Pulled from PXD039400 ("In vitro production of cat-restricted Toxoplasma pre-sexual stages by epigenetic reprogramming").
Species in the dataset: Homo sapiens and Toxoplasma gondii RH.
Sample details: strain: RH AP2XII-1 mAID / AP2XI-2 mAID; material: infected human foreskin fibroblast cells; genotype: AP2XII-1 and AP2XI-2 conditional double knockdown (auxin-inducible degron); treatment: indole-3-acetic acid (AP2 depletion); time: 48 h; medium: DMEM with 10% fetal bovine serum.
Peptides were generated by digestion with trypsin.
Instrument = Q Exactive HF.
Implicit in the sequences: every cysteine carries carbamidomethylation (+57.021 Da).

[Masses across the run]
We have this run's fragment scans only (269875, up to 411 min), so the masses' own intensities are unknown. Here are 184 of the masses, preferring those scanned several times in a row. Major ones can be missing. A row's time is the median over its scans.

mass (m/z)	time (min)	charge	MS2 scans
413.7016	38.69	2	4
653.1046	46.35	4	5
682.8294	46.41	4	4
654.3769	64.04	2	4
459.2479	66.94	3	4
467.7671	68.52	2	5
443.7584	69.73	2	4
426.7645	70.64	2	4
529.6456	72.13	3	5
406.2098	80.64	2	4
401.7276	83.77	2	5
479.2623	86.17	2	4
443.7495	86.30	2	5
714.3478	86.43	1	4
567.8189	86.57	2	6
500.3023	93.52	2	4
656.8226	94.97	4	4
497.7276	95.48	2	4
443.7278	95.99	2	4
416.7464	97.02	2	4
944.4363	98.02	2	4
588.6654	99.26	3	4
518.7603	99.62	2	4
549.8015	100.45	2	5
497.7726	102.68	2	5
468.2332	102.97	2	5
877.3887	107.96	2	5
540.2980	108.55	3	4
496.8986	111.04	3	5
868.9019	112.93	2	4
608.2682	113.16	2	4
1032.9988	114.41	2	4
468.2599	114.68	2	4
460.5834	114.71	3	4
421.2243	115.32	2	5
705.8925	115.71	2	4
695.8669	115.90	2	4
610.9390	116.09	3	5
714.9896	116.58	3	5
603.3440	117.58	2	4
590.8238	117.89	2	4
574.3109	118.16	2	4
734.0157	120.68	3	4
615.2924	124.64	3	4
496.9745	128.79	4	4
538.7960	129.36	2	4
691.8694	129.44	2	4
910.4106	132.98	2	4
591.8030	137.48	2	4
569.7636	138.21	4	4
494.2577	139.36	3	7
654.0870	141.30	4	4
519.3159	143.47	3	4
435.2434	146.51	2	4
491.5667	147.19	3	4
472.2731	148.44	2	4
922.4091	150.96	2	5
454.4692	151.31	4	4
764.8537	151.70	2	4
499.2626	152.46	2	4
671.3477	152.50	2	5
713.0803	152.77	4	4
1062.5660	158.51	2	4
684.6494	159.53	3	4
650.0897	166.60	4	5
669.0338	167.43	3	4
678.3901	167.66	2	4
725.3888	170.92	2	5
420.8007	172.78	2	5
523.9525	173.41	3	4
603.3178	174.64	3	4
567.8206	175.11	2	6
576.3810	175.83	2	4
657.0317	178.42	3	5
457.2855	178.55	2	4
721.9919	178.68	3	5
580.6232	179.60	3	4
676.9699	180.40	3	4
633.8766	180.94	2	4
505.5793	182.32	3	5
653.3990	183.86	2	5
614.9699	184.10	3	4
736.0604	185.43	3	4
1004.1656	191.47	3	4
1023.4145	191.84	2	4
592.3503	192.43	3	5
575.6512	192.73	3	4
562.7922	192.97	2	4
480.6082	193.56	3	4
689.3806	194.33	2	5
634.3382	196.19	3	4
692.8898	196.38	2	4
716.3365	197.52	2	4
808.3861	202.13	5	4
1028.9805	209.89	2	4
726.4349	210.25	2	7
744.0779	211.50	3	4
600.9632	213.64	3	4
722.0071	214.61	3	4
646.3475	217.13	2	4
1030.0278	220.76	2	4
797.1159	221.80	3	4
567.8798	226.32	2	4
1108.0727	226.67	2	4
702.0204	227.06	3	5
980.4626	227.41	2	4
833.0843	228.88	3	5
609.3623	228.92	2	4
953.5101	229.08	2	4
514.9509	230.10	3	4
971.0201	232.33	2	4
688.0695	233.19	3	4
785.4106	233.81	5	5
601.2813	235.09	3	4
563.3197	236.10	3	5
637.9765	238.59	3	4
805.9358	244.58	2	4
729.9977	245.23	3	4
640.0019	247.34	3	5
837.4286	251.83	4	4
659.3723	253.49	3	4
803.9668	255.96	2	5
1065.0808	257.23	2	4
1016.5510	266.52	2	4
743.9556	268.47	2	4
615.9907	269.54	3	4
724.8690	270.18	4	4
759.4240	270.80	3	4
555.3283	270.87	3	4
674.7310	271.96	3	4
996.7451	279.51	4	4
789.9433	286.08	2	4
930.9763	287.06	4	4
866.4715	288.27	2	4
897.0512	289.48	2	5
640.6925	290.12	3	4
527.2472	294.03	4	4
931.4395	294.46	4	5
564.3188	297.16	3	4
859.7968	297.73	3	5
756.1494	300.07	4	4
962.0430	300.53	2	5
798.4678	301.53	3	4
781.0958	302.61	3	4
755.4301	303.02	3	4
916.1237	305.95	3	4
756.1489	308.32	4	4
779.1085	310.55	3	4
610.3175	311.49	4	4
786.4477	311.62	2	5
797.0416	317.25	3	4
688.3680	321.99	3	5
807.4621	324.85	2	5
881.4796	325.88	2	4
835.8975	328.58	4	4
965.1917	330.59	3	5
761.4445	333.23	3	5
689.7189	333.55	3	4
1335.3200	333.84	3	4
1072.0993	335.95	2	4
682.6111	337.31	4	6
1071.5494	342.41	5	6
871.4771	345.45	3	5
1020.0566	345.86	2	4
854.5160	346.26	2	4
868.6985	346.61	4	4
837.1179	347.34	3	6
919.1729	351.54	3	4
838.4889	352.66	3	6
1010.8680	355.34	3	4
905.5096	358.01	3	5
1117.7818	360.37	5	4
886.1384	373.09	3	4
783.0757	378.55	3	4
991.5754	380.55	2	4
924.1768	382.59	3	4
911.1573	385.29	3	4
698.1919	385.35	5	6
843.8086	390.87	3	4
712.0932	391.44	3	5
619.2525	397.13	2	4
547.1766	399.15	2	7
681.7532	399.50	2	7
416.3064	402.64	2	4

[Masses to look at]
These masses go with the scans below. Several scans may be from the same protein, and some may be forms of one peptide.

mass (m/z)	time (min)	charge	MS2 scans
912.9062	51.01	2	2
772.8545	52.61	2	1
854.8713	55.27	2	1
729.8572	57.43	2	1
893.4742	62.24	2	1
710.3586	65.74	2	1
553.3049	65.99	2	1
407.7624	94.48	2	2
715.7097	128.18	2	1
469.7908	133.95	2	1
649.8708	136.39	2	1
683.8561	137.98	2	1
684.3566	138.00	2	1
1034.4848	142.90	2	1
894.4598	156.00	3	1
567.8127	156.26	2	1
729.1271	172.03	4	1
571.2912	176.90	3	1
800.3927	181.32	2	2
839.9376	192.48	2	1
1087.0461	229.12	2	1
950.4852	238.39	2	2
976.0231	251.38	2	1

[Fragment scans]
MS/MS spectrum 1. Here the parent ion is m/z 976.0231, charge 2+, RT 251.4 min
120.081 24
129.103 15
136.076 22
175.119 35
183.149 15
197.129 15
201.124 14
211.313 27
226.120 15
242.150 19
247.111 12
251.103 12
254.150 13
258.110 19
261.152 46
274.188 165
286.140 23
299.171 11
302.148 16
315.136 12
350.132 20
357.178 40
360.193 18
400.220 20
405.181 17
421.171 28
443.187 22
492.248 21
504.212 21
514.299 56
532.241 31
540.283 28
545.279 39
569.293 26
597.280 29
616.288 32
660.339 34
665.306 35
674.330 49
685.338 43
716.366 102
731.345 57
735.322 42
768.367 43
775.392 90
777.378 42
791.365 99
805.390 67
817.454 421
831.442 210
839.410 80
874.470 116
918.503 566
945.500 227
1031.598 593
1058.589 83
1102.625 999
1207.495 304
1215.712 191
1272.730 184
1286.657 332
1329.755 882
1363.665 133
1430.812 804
Peak annotations: y10 1102.625, y13 1329.755, y14 1430.812, y9 1031.598, y8 918.503, y7 817.454, y11 1215.712, y12 1272.730, y2 274.188, b8 735.322, b4 357.178, y1 175.119, imm. F 120.081, int. AVD 286.140, imm. Y 136.076, b3 242.150, int. GGLA 299.171
Sequence: AAVDYTGGLAITPAFLDVR at M+1 - 99%

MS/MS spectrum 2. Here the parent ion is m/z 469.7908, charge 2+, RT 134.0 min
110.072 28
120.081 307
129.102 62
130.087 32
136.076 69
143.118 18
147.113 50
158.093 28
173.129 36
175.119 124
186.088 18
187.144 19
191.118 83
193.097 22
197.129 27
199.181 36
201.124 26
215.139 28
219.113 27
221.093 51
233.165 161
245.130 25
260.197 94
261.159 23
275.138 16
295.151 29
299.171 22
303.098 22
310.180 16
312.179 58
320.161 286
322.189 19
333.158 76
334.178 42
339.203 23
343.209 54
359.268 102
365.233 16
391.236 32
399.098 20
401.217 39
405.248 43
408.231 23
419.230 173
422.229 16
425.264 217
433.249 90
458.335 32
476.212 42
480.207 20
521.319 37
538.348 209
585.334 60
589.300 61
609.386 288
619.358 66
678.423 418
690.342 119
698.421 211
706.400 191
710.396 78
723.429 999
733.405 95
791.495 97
Peak annotations: y6 678.423, imm. F 120.081, int. GYV 320.161, int. GYVV 419.230, a2 233.165, y3 359.268, y7 791.495, y2 260.197, imm. Y 136.076, y1-H2O 129.102, y1 147.113, int. LGY 334.178, y4 458.335, y1-NH3 130.087, b2 261.159
Sequence: FLGYVVLK - 99%

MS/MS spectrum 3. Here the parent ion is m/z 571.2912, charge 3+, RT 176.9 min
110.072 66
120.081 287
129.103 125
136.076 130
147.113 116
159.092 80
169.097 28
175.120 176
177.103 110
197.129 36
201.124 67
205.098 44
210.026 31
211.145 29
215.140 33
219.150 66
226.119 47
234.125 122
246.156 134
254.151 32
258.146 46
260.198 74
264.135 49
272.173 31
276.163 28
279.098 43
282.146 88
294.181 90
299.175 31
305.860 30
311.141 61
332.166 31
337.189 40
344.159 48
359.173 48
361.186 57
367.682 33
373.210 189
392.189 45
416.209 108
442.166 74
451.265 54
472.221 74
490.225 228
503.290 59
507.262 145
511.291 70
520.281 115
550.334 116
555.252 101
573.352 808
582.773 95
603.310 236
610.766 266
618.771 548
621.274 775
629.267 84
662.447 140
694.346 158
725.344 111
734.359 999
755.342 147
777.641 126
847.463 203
Peak annotations: no assignments
Sequence: no peptide assigned

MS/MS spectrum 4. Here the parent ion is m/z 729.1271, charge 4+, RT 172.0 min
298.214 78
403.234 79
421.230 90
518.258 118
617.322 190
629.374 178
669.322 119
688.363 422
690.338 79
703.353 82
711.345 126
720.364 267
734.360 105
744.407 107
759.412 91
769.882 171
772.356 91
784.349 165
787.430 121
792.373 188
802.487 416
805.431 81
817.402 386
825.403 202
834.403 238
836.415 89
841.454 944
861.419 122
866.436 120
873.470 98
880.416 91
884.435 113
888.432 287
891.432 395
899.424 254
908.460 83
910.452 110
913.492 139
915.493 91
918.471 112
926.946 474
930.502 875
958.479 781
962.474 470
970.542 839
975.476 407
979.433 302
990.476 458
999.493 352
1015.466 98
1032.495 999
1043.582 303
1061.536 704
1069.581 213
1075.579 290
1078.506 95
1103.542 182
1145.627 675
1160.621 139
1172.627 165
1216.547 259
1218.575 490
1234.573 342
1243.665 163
Peak annotations: y17++ 926.946, y18++ 962.474, y15++ 834.403, y10 1069.581, y15-H2O++ 825.403, b6-H2O 629.374, y14++ 769.882, y8 913.492, b8-H2O 787.430, y13++ 734.360, y20+++ 703.353
Sequence: VGTLYITGLAAGQEATCHVGSVCVAHLK at M+1 - 90%

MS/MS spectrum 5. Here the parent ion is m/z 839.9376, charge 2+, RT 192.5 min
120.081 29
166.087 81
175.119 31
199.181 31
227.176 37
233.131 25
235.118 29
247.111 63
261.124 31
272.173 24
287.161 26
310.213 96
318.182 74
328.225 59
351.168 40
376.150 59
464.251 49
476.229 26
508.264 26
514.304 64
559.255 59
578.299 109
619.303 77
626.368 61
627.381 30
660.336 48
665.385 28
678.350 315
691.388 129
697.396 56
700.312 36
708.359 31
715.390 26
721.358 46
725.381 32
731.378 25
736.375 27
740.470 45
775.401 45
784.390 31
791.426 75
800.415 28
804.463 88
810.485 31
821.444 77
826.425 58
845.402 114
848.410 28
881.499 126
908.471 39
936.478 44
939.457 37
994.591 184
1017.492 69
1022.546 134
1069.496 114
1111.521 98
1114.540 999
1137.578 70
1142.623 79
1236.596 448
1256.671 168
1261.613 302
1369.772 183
Peak annotations: y10 1114.540, y11 1261.613, y7 845.402, y5 619.303, b3 318.182, y9 1017.492, y1 175.119, imm. F 120.081
Sequence: GFLVFPATPEVESER at M+1 - 99%

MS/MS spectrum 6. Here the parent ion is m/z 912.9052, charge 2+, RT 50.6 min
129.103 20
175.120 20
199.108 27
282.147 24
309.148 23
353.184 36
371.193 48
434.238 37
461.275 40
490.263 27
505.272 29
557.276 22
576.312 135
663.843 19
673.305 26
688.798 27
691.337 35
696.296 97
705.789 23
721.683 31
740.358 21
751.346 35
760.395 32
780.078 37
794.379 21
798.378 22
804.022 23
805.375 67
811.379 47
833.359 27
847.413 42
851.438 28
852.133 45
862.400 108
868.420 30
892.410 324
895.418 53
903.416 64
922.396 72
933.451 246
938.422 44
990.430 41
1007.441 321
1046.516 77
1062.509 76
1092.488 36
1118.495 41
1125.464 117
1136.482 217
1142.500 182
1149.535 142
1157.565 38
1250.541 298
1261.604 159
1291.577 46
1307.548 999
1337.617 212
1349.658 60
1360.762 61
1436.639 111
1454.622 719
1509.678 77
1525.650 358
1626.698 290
Peak annotations: y13 1307.548, y14 1454.622, y15 1525.650, y9 892.410, y10 1007.441, y12 1250.541, y16 1626.698, y11 1136.482, y6 576.312, y8 805.375, b4 371.193, y4 434.238, b4-H2O 353.184, y7 691.337, y5 505.272, b2 199.108, b3-H2O 282.147, b6-H2O 557.276, y1 175.120
Sequence: TPTAFGNEDSNDAATASR - 99%

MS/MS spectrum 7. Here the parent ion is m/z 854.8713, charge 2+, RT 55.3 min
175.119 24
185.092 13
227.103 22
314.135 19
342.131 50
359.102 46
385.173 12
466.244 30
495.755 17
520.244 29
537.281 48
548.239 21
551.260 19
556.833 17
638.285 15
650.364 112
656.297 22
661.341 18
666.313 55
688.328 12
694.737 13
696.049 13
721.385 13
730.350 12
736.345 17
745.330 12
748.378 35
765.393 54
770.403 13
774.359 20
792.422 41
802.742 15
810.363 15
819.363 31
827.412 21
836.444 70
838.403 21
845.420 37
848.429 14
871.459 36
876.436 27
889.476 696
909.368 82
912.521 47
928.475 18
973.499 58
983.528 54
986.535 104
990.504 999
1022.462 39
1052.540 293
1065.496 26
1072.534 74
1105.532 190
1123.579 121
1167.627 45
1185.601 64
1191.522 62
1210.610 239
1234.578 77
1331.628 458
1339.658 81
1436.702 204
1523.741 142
Peak annotations: y8 990.504, y11 1331.628, y9 1105.532, y5 650.364, y10 1234.578, y11++ 666.313, y6 765.393, int. PED 342.131, y4 537.281, b3-H2O 359.102, y3 466.244, y1 175.119, int. PE 227.103, y8++ 495.755, int. PQDLAY 688.328
Sequence: ESCPEDPQDLAYQR at M+1 - 99%

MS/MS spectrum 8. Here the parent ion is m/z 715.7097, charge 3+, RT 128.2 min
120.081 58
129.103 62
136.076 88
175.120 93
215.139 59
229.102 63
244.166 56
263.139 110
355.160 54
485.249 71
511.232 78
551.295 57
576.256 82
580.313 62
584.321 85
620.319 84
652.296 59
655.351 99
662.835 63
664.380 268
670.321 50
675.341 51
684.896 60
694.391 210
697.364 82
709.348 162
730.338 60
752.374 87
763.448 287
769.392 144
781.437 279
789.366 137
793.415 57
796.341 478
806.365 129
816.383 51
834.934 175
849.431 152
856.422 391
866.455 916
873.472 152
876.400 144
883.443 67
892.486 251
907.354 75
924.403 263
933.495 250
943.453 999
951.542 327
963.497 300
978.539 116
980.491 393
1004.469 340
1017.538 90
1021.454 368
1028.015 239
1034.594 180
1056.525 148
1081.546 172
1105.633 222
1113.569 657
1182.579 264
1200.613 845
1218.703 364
Peak annotations: y7 866.455, y8 980.491, b8 763.448, b7 664.380, y10 1182.579, b9 892.486, y9 1081.546, y7-NH3 849.431, y6 769.392, y5 655.351, y1 175.120, imm. Y 136.076, y6-NH3 752.374, y4 584.321, y3 485.249, imm. F 120.081
Sequence: LHGATLAVEATTNPNAVFYR - 99%

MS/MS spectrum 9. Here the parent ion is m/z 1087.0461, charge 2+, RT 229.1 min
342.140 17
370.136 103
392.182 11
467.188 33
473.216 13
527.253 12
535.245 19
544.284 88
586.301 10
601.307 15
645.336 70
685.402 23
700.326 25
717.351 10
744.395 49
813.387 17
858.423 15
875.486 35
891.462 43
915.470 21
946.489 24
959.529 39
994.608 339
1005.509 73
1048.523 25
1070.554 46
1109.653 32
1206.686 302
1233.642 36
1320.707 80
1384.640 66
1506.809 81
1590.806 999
Peak annotations: y9 994.608, y11 1206.686, y13 1506.809, y6 685.402, b3 392.182
Sequence: VYELCWNPDPVITLQPAR at M+2 - 75%; else VYELCWN[Deamidated]PDPVITLQPAR at M+1 - 15%
The extra dalton could be deamidation or an isotope peak.

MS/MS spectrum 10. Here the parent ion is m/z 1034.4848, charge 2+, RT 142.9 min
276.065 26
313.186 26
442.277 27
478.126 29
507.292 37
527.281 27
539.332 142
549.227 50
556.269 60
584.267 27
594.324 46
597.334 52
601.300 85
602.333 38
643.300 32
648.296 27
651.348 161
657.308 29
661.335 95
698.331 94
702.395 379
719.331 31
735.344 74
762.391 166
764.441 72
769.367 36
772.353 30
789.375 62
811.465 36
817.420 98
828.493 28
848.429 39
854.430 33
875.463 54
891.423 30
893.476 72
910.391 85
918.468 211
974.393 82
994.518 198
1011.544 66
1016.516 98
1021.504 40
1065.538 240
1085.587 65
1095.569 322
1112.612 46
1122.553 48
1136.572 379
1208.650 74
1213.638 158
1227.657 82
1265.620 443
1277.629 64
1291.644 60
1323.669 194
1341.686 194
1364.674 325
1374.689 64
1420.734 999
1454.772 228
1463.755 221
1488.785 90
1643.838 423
Peak annotations: y14 1420.734, y11 1095.569, y10 994.518, y13 1323.669, y7 651.348, y12 1208.650, y9 893.476, y9-H2O 875.463, y6 594.324, y5 507.292, int. PDLTTE 657.308, int. DCSD 478.126
Sequence: AVDCSDPDLTTELGSGGVFK - 99%

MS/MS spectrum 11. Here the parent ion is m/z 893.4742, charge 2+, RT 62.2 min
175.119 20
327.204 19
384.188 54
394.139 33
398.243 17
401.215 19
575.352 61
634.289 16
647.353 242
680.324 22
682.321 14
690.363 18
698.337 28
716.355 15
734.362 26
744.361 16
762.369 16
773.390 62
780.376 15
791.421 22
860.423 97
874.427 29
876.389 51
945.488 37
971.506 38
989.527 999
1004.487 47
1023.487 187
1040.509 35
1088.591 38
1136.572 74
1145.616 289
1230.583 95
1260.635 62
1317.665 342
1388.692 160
Peak annotations: y9 989.527, y13 1317.665, y11 1145.616, y14 1388.692, y12 1260.635, y5 575.352, y10 1088.591, y9-H2O 971.506, b8 698.337, y7 791.421, b8-H2O 680.324, y1 175.119, b3 327.204, b4 398.243, b9-NH3 780.376
Sequence: LVNAAGDGVPTTDTTVVR - 99%

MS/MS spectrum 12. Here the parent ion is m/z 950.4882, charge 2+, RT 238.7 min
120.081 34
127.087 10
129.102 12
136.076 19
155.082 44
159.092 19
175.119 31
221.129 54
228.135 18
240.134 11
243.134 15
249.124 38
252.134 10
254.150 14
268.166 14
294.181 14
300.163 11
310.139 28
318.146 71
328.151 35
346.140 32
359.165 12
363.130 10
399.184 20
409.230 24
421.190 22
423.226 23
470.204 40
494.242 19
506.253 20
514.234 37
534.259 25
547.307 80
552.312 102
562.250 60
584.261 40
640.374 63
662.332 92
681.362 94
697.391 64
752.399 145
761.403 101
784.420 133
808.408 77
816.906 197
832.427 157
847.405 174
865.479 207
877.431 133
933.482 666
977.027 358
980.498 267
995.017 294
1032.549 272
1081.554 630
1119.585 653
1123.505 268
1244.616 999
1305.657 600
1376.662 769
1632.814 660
Peak annotations: y8 933.482, y14 1632.814, y10 1119.585, y11 1305.657, y9 1032.549, y14++ 816.906, y7 832.427, y6 761.403, y5 662.332, y4 547.307, y14-NH3++ 808.408, b2 155.082, int. PTEW 514.234, int. PTE 328.151, y1 175.119, int. PTE-H2O 310.139, imm. W 159.092, b3 268.166, a2 127.087
Sequence: GPIPTEWSVTAVDLVCR - 99%

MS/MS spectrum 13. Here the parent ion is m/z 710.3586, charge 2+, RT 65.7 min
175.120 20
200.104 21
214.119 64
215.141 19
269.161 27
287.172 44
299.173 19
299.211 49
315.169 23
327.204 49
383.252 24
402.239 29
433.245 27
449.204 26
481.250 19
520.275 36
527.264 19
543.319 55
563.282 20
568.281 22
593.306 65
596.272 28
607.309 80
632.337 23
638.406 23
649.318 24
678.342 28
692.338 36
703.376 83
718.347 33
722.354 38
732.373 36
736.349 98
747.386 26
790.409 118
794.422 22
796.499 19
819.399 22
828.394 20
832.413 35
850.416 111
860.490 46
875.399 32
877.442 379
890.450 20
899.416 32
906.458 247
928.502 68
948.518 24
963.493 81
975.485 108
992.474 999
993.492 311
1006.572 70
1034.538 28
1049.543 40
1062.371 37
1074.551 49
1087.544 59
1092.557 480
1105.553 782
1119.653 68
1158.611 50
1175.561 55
Peak annotations: y9 992.474, y10 1105.553, y8 877.442, y7 790.409, y6 703.376, y10-H2O 1087.544, a4 287.172, b10-NH3 899.416, y5 632.337, b4 315.169, int. AQ 200.104, y1 175.120
Sequence: GSGILDSSAQEISR - 99%
Another precursor seems to contribute: ELSCPVCGLPSAK, 2+, precursor 709.35. Ions: y4 402.239, y7 732.373, y9 928.502, y11 1175.561

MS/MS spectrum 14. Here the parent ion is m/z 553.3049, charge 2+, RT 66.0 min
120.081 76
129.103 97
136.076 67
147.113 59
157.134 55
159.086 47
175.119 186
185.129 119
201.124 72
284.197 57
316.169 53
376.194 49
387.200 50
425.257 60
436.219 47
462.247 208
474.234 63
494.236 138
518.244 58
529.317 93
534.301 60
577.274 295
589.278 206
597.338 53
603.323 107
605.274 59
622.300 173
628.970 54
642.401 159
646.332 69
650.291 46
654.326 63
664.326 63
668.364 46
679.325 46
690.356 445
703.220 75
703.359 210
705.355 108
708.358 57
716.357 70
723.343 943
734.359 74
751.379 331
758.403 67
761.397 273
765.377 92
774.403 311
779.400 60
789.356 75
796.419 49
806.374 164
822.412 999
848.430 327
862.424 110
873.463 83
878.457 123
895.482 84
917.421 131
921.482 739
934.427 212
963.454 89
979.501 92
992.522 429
Peak annotations: y7 822.412, y6 723.343, y8 921.482, y9 992.522, y1 175.119, y5 622.300, y4 494.236, b2 185.129, imm. F 120.081, y5-NH3 605.274, b3 284.197, a2 157.134
Sequence: IAVVTQGFDR - 99%
Another precursor seems to contribute: GSDSALDWTR, 2+, precursor 554.26. Ions: y3 462.247, y4 577.274, y5 690.356, y6 761.397, y7 848.430, y8 963.454

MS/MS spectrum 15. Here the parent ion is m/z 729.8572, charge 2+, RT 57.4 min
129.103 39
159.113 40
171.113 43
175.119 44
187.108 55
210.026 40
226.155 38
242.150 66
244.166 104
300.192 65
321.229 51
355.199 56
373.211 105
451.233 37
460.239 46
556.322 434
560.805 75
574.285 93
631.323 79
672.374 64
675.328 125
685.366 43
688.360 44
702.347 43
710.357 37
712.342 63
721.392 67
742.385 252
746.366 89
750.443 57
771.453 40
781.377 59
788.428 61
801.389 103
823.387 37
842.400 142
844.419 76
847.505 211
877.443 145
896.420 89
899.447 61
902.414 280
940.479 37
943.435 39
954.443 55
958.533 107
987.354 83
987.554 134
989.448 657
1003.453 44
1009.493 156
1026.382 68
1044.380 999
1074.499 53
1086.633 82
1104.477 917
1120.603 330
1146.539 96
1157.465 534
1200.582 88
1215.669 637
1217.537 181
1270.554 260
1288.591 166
Peak annotations: y11 1104.477, y10 989.448, y6 556.322, y9 902.414, y8 742.385, y13 1288.591, b3 242.150, y1 175.119, y7 685.366, b2 171.113
Sequence: VAALDSCGEPGGLGR - 99%
Another precursor seems to contribute: KPLPDHVSIVEPK, 2+, precursor 729.92. Ions: b2 226.155, y2 244.166, y3 373.211, b10 1086.633, y10 1120.603, b11 1215.669

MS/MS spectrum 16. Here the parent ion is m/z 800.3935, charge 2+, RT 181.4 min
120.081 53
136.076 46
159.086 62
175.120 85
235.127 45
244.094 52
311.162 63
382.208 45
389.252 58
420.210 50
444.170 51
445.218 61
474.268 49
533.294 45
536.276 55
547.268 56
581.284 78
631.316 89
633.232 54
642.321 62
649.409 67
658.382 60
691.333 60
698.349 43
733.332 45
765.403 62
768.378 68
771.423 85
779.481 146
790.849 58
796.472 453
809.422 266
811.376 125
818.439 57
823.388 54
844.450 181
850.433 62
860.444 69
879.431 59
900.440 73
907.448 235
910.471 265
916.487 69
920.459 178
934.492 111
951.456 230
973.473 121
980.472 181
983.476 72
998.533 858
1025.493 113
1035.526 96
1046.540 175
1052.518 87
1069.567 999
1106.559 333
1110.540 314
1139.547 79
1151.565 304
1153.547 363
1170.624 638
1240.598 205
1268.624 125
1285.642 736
Peak annotations: y9 1069.567, y8 998.533, y11 1285.642, y10 1170.624, y6 796.472, y11-NH3 1268.624, y1 175.120, y5 649.409, y3 389.252, imm. F 120.081, int. QD 244.094, y12-H2O++ 698.349
Sequence: GEQDTASDFFILTR - 90%

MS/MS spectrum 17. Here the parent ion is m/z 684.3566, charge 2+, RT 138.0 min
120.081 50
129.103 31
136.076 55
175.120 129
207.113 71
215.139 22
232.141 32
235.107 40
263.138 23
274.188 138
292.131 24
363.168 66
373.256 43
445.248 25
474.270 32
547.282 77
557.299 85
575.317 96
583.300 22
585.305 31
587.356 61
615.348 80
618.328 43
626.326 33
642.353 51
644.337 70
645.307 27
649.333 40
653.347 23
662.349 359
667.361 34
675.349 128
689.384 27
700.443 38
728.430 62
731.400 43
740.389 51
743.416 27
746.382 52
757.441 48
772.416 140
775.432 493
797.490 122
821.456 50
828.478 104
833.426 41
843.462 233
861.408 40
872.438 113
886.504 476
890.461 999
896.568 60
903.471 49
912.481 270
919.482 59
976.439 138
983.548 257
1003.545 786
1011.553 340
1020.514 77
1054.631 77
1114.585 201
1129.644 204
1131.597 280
Peak annotations: y8 890.461, y9 1003.545, y7 775.432, y6 662.349, y10 1131.597, y10-NH3 1114.585, y1 175.120, y5 575.317, y5-H2O 557.299, a2 207.113, y6-H2O 644.337, b3 363.168, imm. Y 136.076, b2 235.107, y4 474.270, y2 232.141, int. YQ 292.131, int. TL 215.139
Sequence: AYQIDLSTLEGR at M+2 - 99%

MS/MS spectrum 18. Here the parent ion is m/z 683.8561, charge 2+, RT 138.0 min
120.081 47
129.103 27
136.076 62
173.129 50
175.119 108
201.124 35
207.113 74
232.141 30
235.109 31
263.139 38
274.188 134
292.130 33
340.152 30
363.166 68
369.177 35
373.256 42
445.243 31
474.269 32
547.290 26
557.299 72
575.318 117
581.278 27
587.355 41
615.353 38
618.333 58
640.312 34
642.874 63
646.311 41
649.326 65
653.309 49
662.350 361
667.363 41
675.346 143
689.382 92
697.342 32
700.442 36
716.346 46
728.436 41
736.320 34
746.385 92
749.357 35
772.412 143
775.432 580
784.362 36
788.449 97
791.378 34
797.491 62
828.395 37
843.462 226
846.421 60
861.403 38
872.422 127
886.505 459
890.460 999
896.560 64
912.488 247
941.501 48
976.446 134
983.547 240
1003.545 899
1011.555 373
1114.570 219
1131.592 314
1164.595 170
Peak annotations: y8 890.460, y9 1003.545, y7 775.432, y6 662.350, y10 1131.592, y10-NH3 1114.570, y5 575.318, y1 175.119, a2 207.113, y5-H2O 557.299, b3 363.166, imm. Y 136.076, int. LS-CO 173.129, int. LS 201.124, int. YQ 292.130, y4 474.269, b2 235.109, y2 232.141
Sequence: AYQIDLSTLEGR at M+1 - 99%

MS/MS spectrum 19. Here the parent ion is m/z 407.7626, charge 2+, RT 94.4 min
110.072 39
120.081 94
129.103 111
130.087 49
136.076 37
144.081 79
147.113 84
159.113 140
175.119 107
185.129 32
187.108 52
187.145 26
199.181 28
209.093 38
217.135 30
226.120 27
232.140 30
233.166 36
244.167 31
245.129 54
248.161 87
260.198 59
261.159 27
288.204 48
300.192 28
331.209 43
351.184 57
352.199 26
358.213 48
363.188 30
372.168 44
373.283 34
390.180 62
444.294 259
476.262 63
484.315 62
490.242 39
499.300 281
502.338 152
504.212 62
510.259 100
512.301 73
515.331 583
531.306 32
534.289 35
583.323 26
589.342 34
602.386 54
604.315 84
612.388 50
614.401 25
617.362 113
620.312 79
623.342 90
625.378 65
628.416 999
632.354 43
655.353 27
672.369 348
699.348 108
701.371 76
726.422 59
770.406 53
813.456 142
Peak annotations: y6 628.416, y5 515.331, y4 444.294, a2 159.113, y1 175.119, b5 484.315, b2 187.108, y3 331.209, y2 232.140, b3 300.192
Sequence: SVLALVGR - 99%

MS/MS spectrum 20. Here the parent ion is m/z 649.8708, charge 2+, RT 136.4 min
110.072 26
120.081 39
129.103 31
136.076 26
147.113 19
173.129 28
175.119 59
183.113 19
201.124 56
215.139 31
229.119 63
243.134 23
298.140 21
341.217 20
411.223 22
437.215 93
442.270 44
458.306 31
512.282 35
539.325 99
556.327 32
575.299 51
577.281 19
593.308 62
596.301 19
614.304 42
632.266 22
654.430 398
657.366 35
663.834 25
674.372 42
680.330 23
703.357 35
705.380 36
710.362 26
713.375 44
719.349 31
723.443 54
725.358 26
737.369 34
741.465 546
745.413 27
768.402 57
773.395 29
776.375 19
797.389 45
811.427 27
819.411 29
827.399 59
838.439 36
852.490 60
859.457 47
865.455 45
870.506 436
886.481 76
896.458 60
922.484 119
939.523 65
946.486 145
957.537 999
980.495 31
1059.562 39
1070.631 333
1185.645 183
Peak annotations: y9 957.537, y7 741.465, y8 870.506, y6 654.430, y10 1070.631, y11 1185.645, y9-H2O 939.523, b2 229.119, y8-H2O 852.490, y1 175.119, a2 201.124, y4 458.306, b4-H2O 411.223
Sequence: LDLSESPVAIVR - 99%
Another precursor seems to contribute: YKGQHVPGSPFQFTVGPLGEGGAHK, 4+, precursor 649.59. Ions: y1 147.113, b5 614.304, b6 713.375, y8 768.402, y9 865.455

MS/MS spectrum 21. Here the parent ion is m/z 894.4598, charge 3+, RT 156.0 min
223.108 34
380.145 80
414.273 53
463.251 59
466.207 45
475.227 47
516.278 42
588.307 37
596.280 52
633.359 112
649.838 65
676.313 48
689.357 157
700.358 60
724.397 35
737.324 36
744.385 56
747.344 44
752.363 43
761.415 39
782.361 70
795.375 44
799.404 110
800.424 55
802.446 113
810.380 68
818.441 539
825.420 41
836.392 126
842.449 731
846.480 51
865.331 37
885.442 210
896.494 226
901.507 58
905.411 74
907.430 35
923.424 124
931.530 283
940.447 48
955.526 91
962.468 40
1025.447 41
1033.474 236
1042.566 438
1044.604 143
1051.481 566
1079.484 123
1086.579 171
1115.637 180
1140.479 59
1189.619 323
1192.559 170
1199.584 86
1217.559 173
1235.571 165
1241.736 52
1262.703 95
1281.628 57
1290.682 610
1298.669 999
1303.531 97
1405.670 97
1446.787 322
Peak annotations: b11 1051.481, y8 818.441, y14 1446.787, y9 931.530, b11-H2O 1033.474, y11 1115.637, b13-H2O 1217.559, b13 1235.571, y10 1044.604, b9 836.392, b10 923.424, y6 633.359, y12 1262.703, b10-H2O 905.411, b17-H2O++ 810.380, y4 463.251, y7-NH3 744.385, y8-H2O 800.424, b5 466.207, y7 761.415, b8 737.324
Sequence: SGPSHPSSVSQPSPSFALLGQGLSQTK - 99%

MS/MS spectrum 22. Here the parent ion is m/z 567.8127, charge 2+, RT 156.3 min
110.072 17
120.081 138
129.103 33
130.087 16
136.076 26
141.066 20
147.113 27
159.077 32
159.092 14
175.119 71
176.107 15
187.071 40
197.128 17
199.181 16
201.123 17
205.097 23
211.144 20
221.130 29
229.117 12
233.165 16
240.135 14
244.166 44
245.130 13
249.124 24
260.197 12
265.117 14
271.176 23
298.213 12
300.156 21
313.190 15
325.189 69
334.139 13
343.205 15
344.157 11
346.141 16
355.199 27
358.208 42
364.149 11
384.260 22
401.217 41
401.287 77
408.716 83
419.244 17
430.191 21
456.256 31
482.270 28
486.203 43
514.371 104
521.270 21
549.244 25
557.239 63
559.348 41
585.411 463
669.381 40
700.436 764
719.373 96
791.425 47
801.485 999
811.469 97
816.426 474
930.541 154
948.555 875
Peak annotations: y7 801.485, y8 948.555, y6 700.436, y5 585.411, y8-H2O 930.541, imm. F 120.081, y4 514.371, y3 401.287, y1 175.119, b2 187.071, a2 159.077, int. FT-CO 221.130, int. FT 249.124, y2-NH3 271.176, y3-NH3 384.260, int. DAL 300.156, int. FTD-H2O 346.141, b3 334.139, int. ALL 298.213, int. FTD 364.149
Sequence: GEFTDALLLR - 99%

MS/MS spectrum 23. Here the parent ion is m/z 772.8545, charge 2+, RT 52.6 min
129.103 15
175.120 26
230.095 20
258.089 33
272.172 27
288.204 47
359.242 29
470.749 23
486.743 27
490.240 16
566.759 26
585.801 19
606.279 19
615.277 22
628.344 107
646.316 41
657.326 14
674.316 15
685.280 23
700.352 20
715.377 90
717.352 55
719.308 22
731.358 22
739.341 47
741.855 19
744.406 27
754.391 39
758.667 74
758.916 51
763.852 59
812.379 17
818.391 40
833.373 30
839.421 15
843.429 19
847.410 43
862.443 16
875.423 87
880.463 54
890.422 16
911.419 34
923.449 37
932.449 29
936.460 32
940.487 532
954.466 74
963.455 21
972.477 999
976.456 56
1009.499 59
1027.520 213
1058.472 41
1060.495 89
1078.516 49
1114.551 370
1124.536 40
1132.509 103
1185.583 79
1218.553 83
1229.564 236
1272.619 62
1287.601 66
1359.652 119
Peak annotations: y9 972.477, y11 1229.564, y10 1132.509, y8 875.423, y9-H2O 954.466, prec-H2O++ 763.852, y6 717.352, y2 288.204, y5 646.316, y7 818.391, y9++ 486.743, y1 175.120, y10++ 566.759, y11++ 615.277, y11-H2O++ 606.279
Sequence: LSDPCPGTANEDLR - 99%
Another precursor seems to contribute: AISSASSPQSPGDALR, 2+, precursor 772.39. Ions: y3 359.242, y6 628.344, y7 715.377, y8 843.429, y9 940.487, y10 1027.520, y11 1114.551, y12 1185.583, y13 1272.619, y14 1359.652

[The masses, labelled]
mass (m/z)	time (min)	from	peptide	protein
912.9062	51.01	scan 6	TPTAFGNEDSNDAATASR	TGRH88_015880
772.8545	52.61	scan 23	LSDPCPGTANEDLR	TGRH88_015880
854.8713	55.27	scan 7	ESCPEDPQDLAYQR at M+1	TGRH88_015880
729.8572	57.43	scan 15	VAALDSCGEPGGLGR	TGRH88_015880
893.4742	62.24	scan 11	LVNAAGDGVPTTDTTVVR	TGRH88_015880
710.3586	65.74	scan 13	GSGILDSSAQEISR	TGRH88_015880
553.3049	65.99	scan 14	IAVVTQGFDR	TGRH88_015880
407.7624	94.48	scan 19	SVLALVGR	TGRH88_015880
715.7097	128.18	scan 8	LHGATLAVEATTNPNAVFYR	TGRH88_015880
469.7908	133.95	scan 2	FLGYVVLK	TGRH88_015880
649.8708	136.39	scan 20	LDLSESPVAIVR	TGRH88_015880
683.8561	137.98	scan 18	AYQIDLSTLEGR at M+1	TGRH88_015880
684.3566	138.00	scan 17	AYQIDLSTLEGR at M+2	TGRH88_015880
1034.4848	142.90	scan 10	AVDCSDPDLTTELGSGGVFK	TGRH88_015880
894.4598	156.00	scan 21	SGPSHPSSVSQPSPSFALLGQGLSQTK	TGRH88_015880
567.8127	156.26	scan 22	GEFTDALLLR	TGRH88_015880
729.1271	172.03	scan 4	VGTLYITGLAAGQEATCHVGSVCVAHLK at M+1	TGRH88_015880
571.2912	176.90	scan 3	not assigned	-
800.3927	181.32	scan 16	GEQDTASDFFILTR	TGRH88_015880
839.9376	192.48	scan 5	GFLVFPATPEVESER at M+1	TGRH88_015880
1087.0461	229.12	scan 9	VYELCWNPDPVITLQPAR at M+2 (uncertain)	TGRH88_015880
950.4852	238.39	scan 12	GPIPTEWSVTAVDLVCR	TGRH88_015880
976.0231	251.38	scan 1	AAVDYTGGLAITPAFLDVR at M+1	TGRH88_015880

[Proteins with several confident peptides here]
- Scans 1, 2, 4, 5, 6, 7, 8, 9, 10, 11, 12, 13, 14, 15, 16, 17, 18, 19, 20, 21, 22 and 23: 21 peptides of Cysteine repeat modular protein B (TGRH88_015880, A0A7J6KC99, Toxoplasma gondii). These scans cover residues 624-637, 1092-1099, 1197-1204, 1238-1247, 1559-1585, 1669-1688, 1843-1861, 2074-2088, 2163-2180, 2289-2306, 2401-2415, 2532-2545, 2600-2617, 2821-2834, 2917-2933, 2950-2961, 3143-3162, 3505-3514, 3803-3814, 3954-3981 and 4093-4106 of its 7603 residues.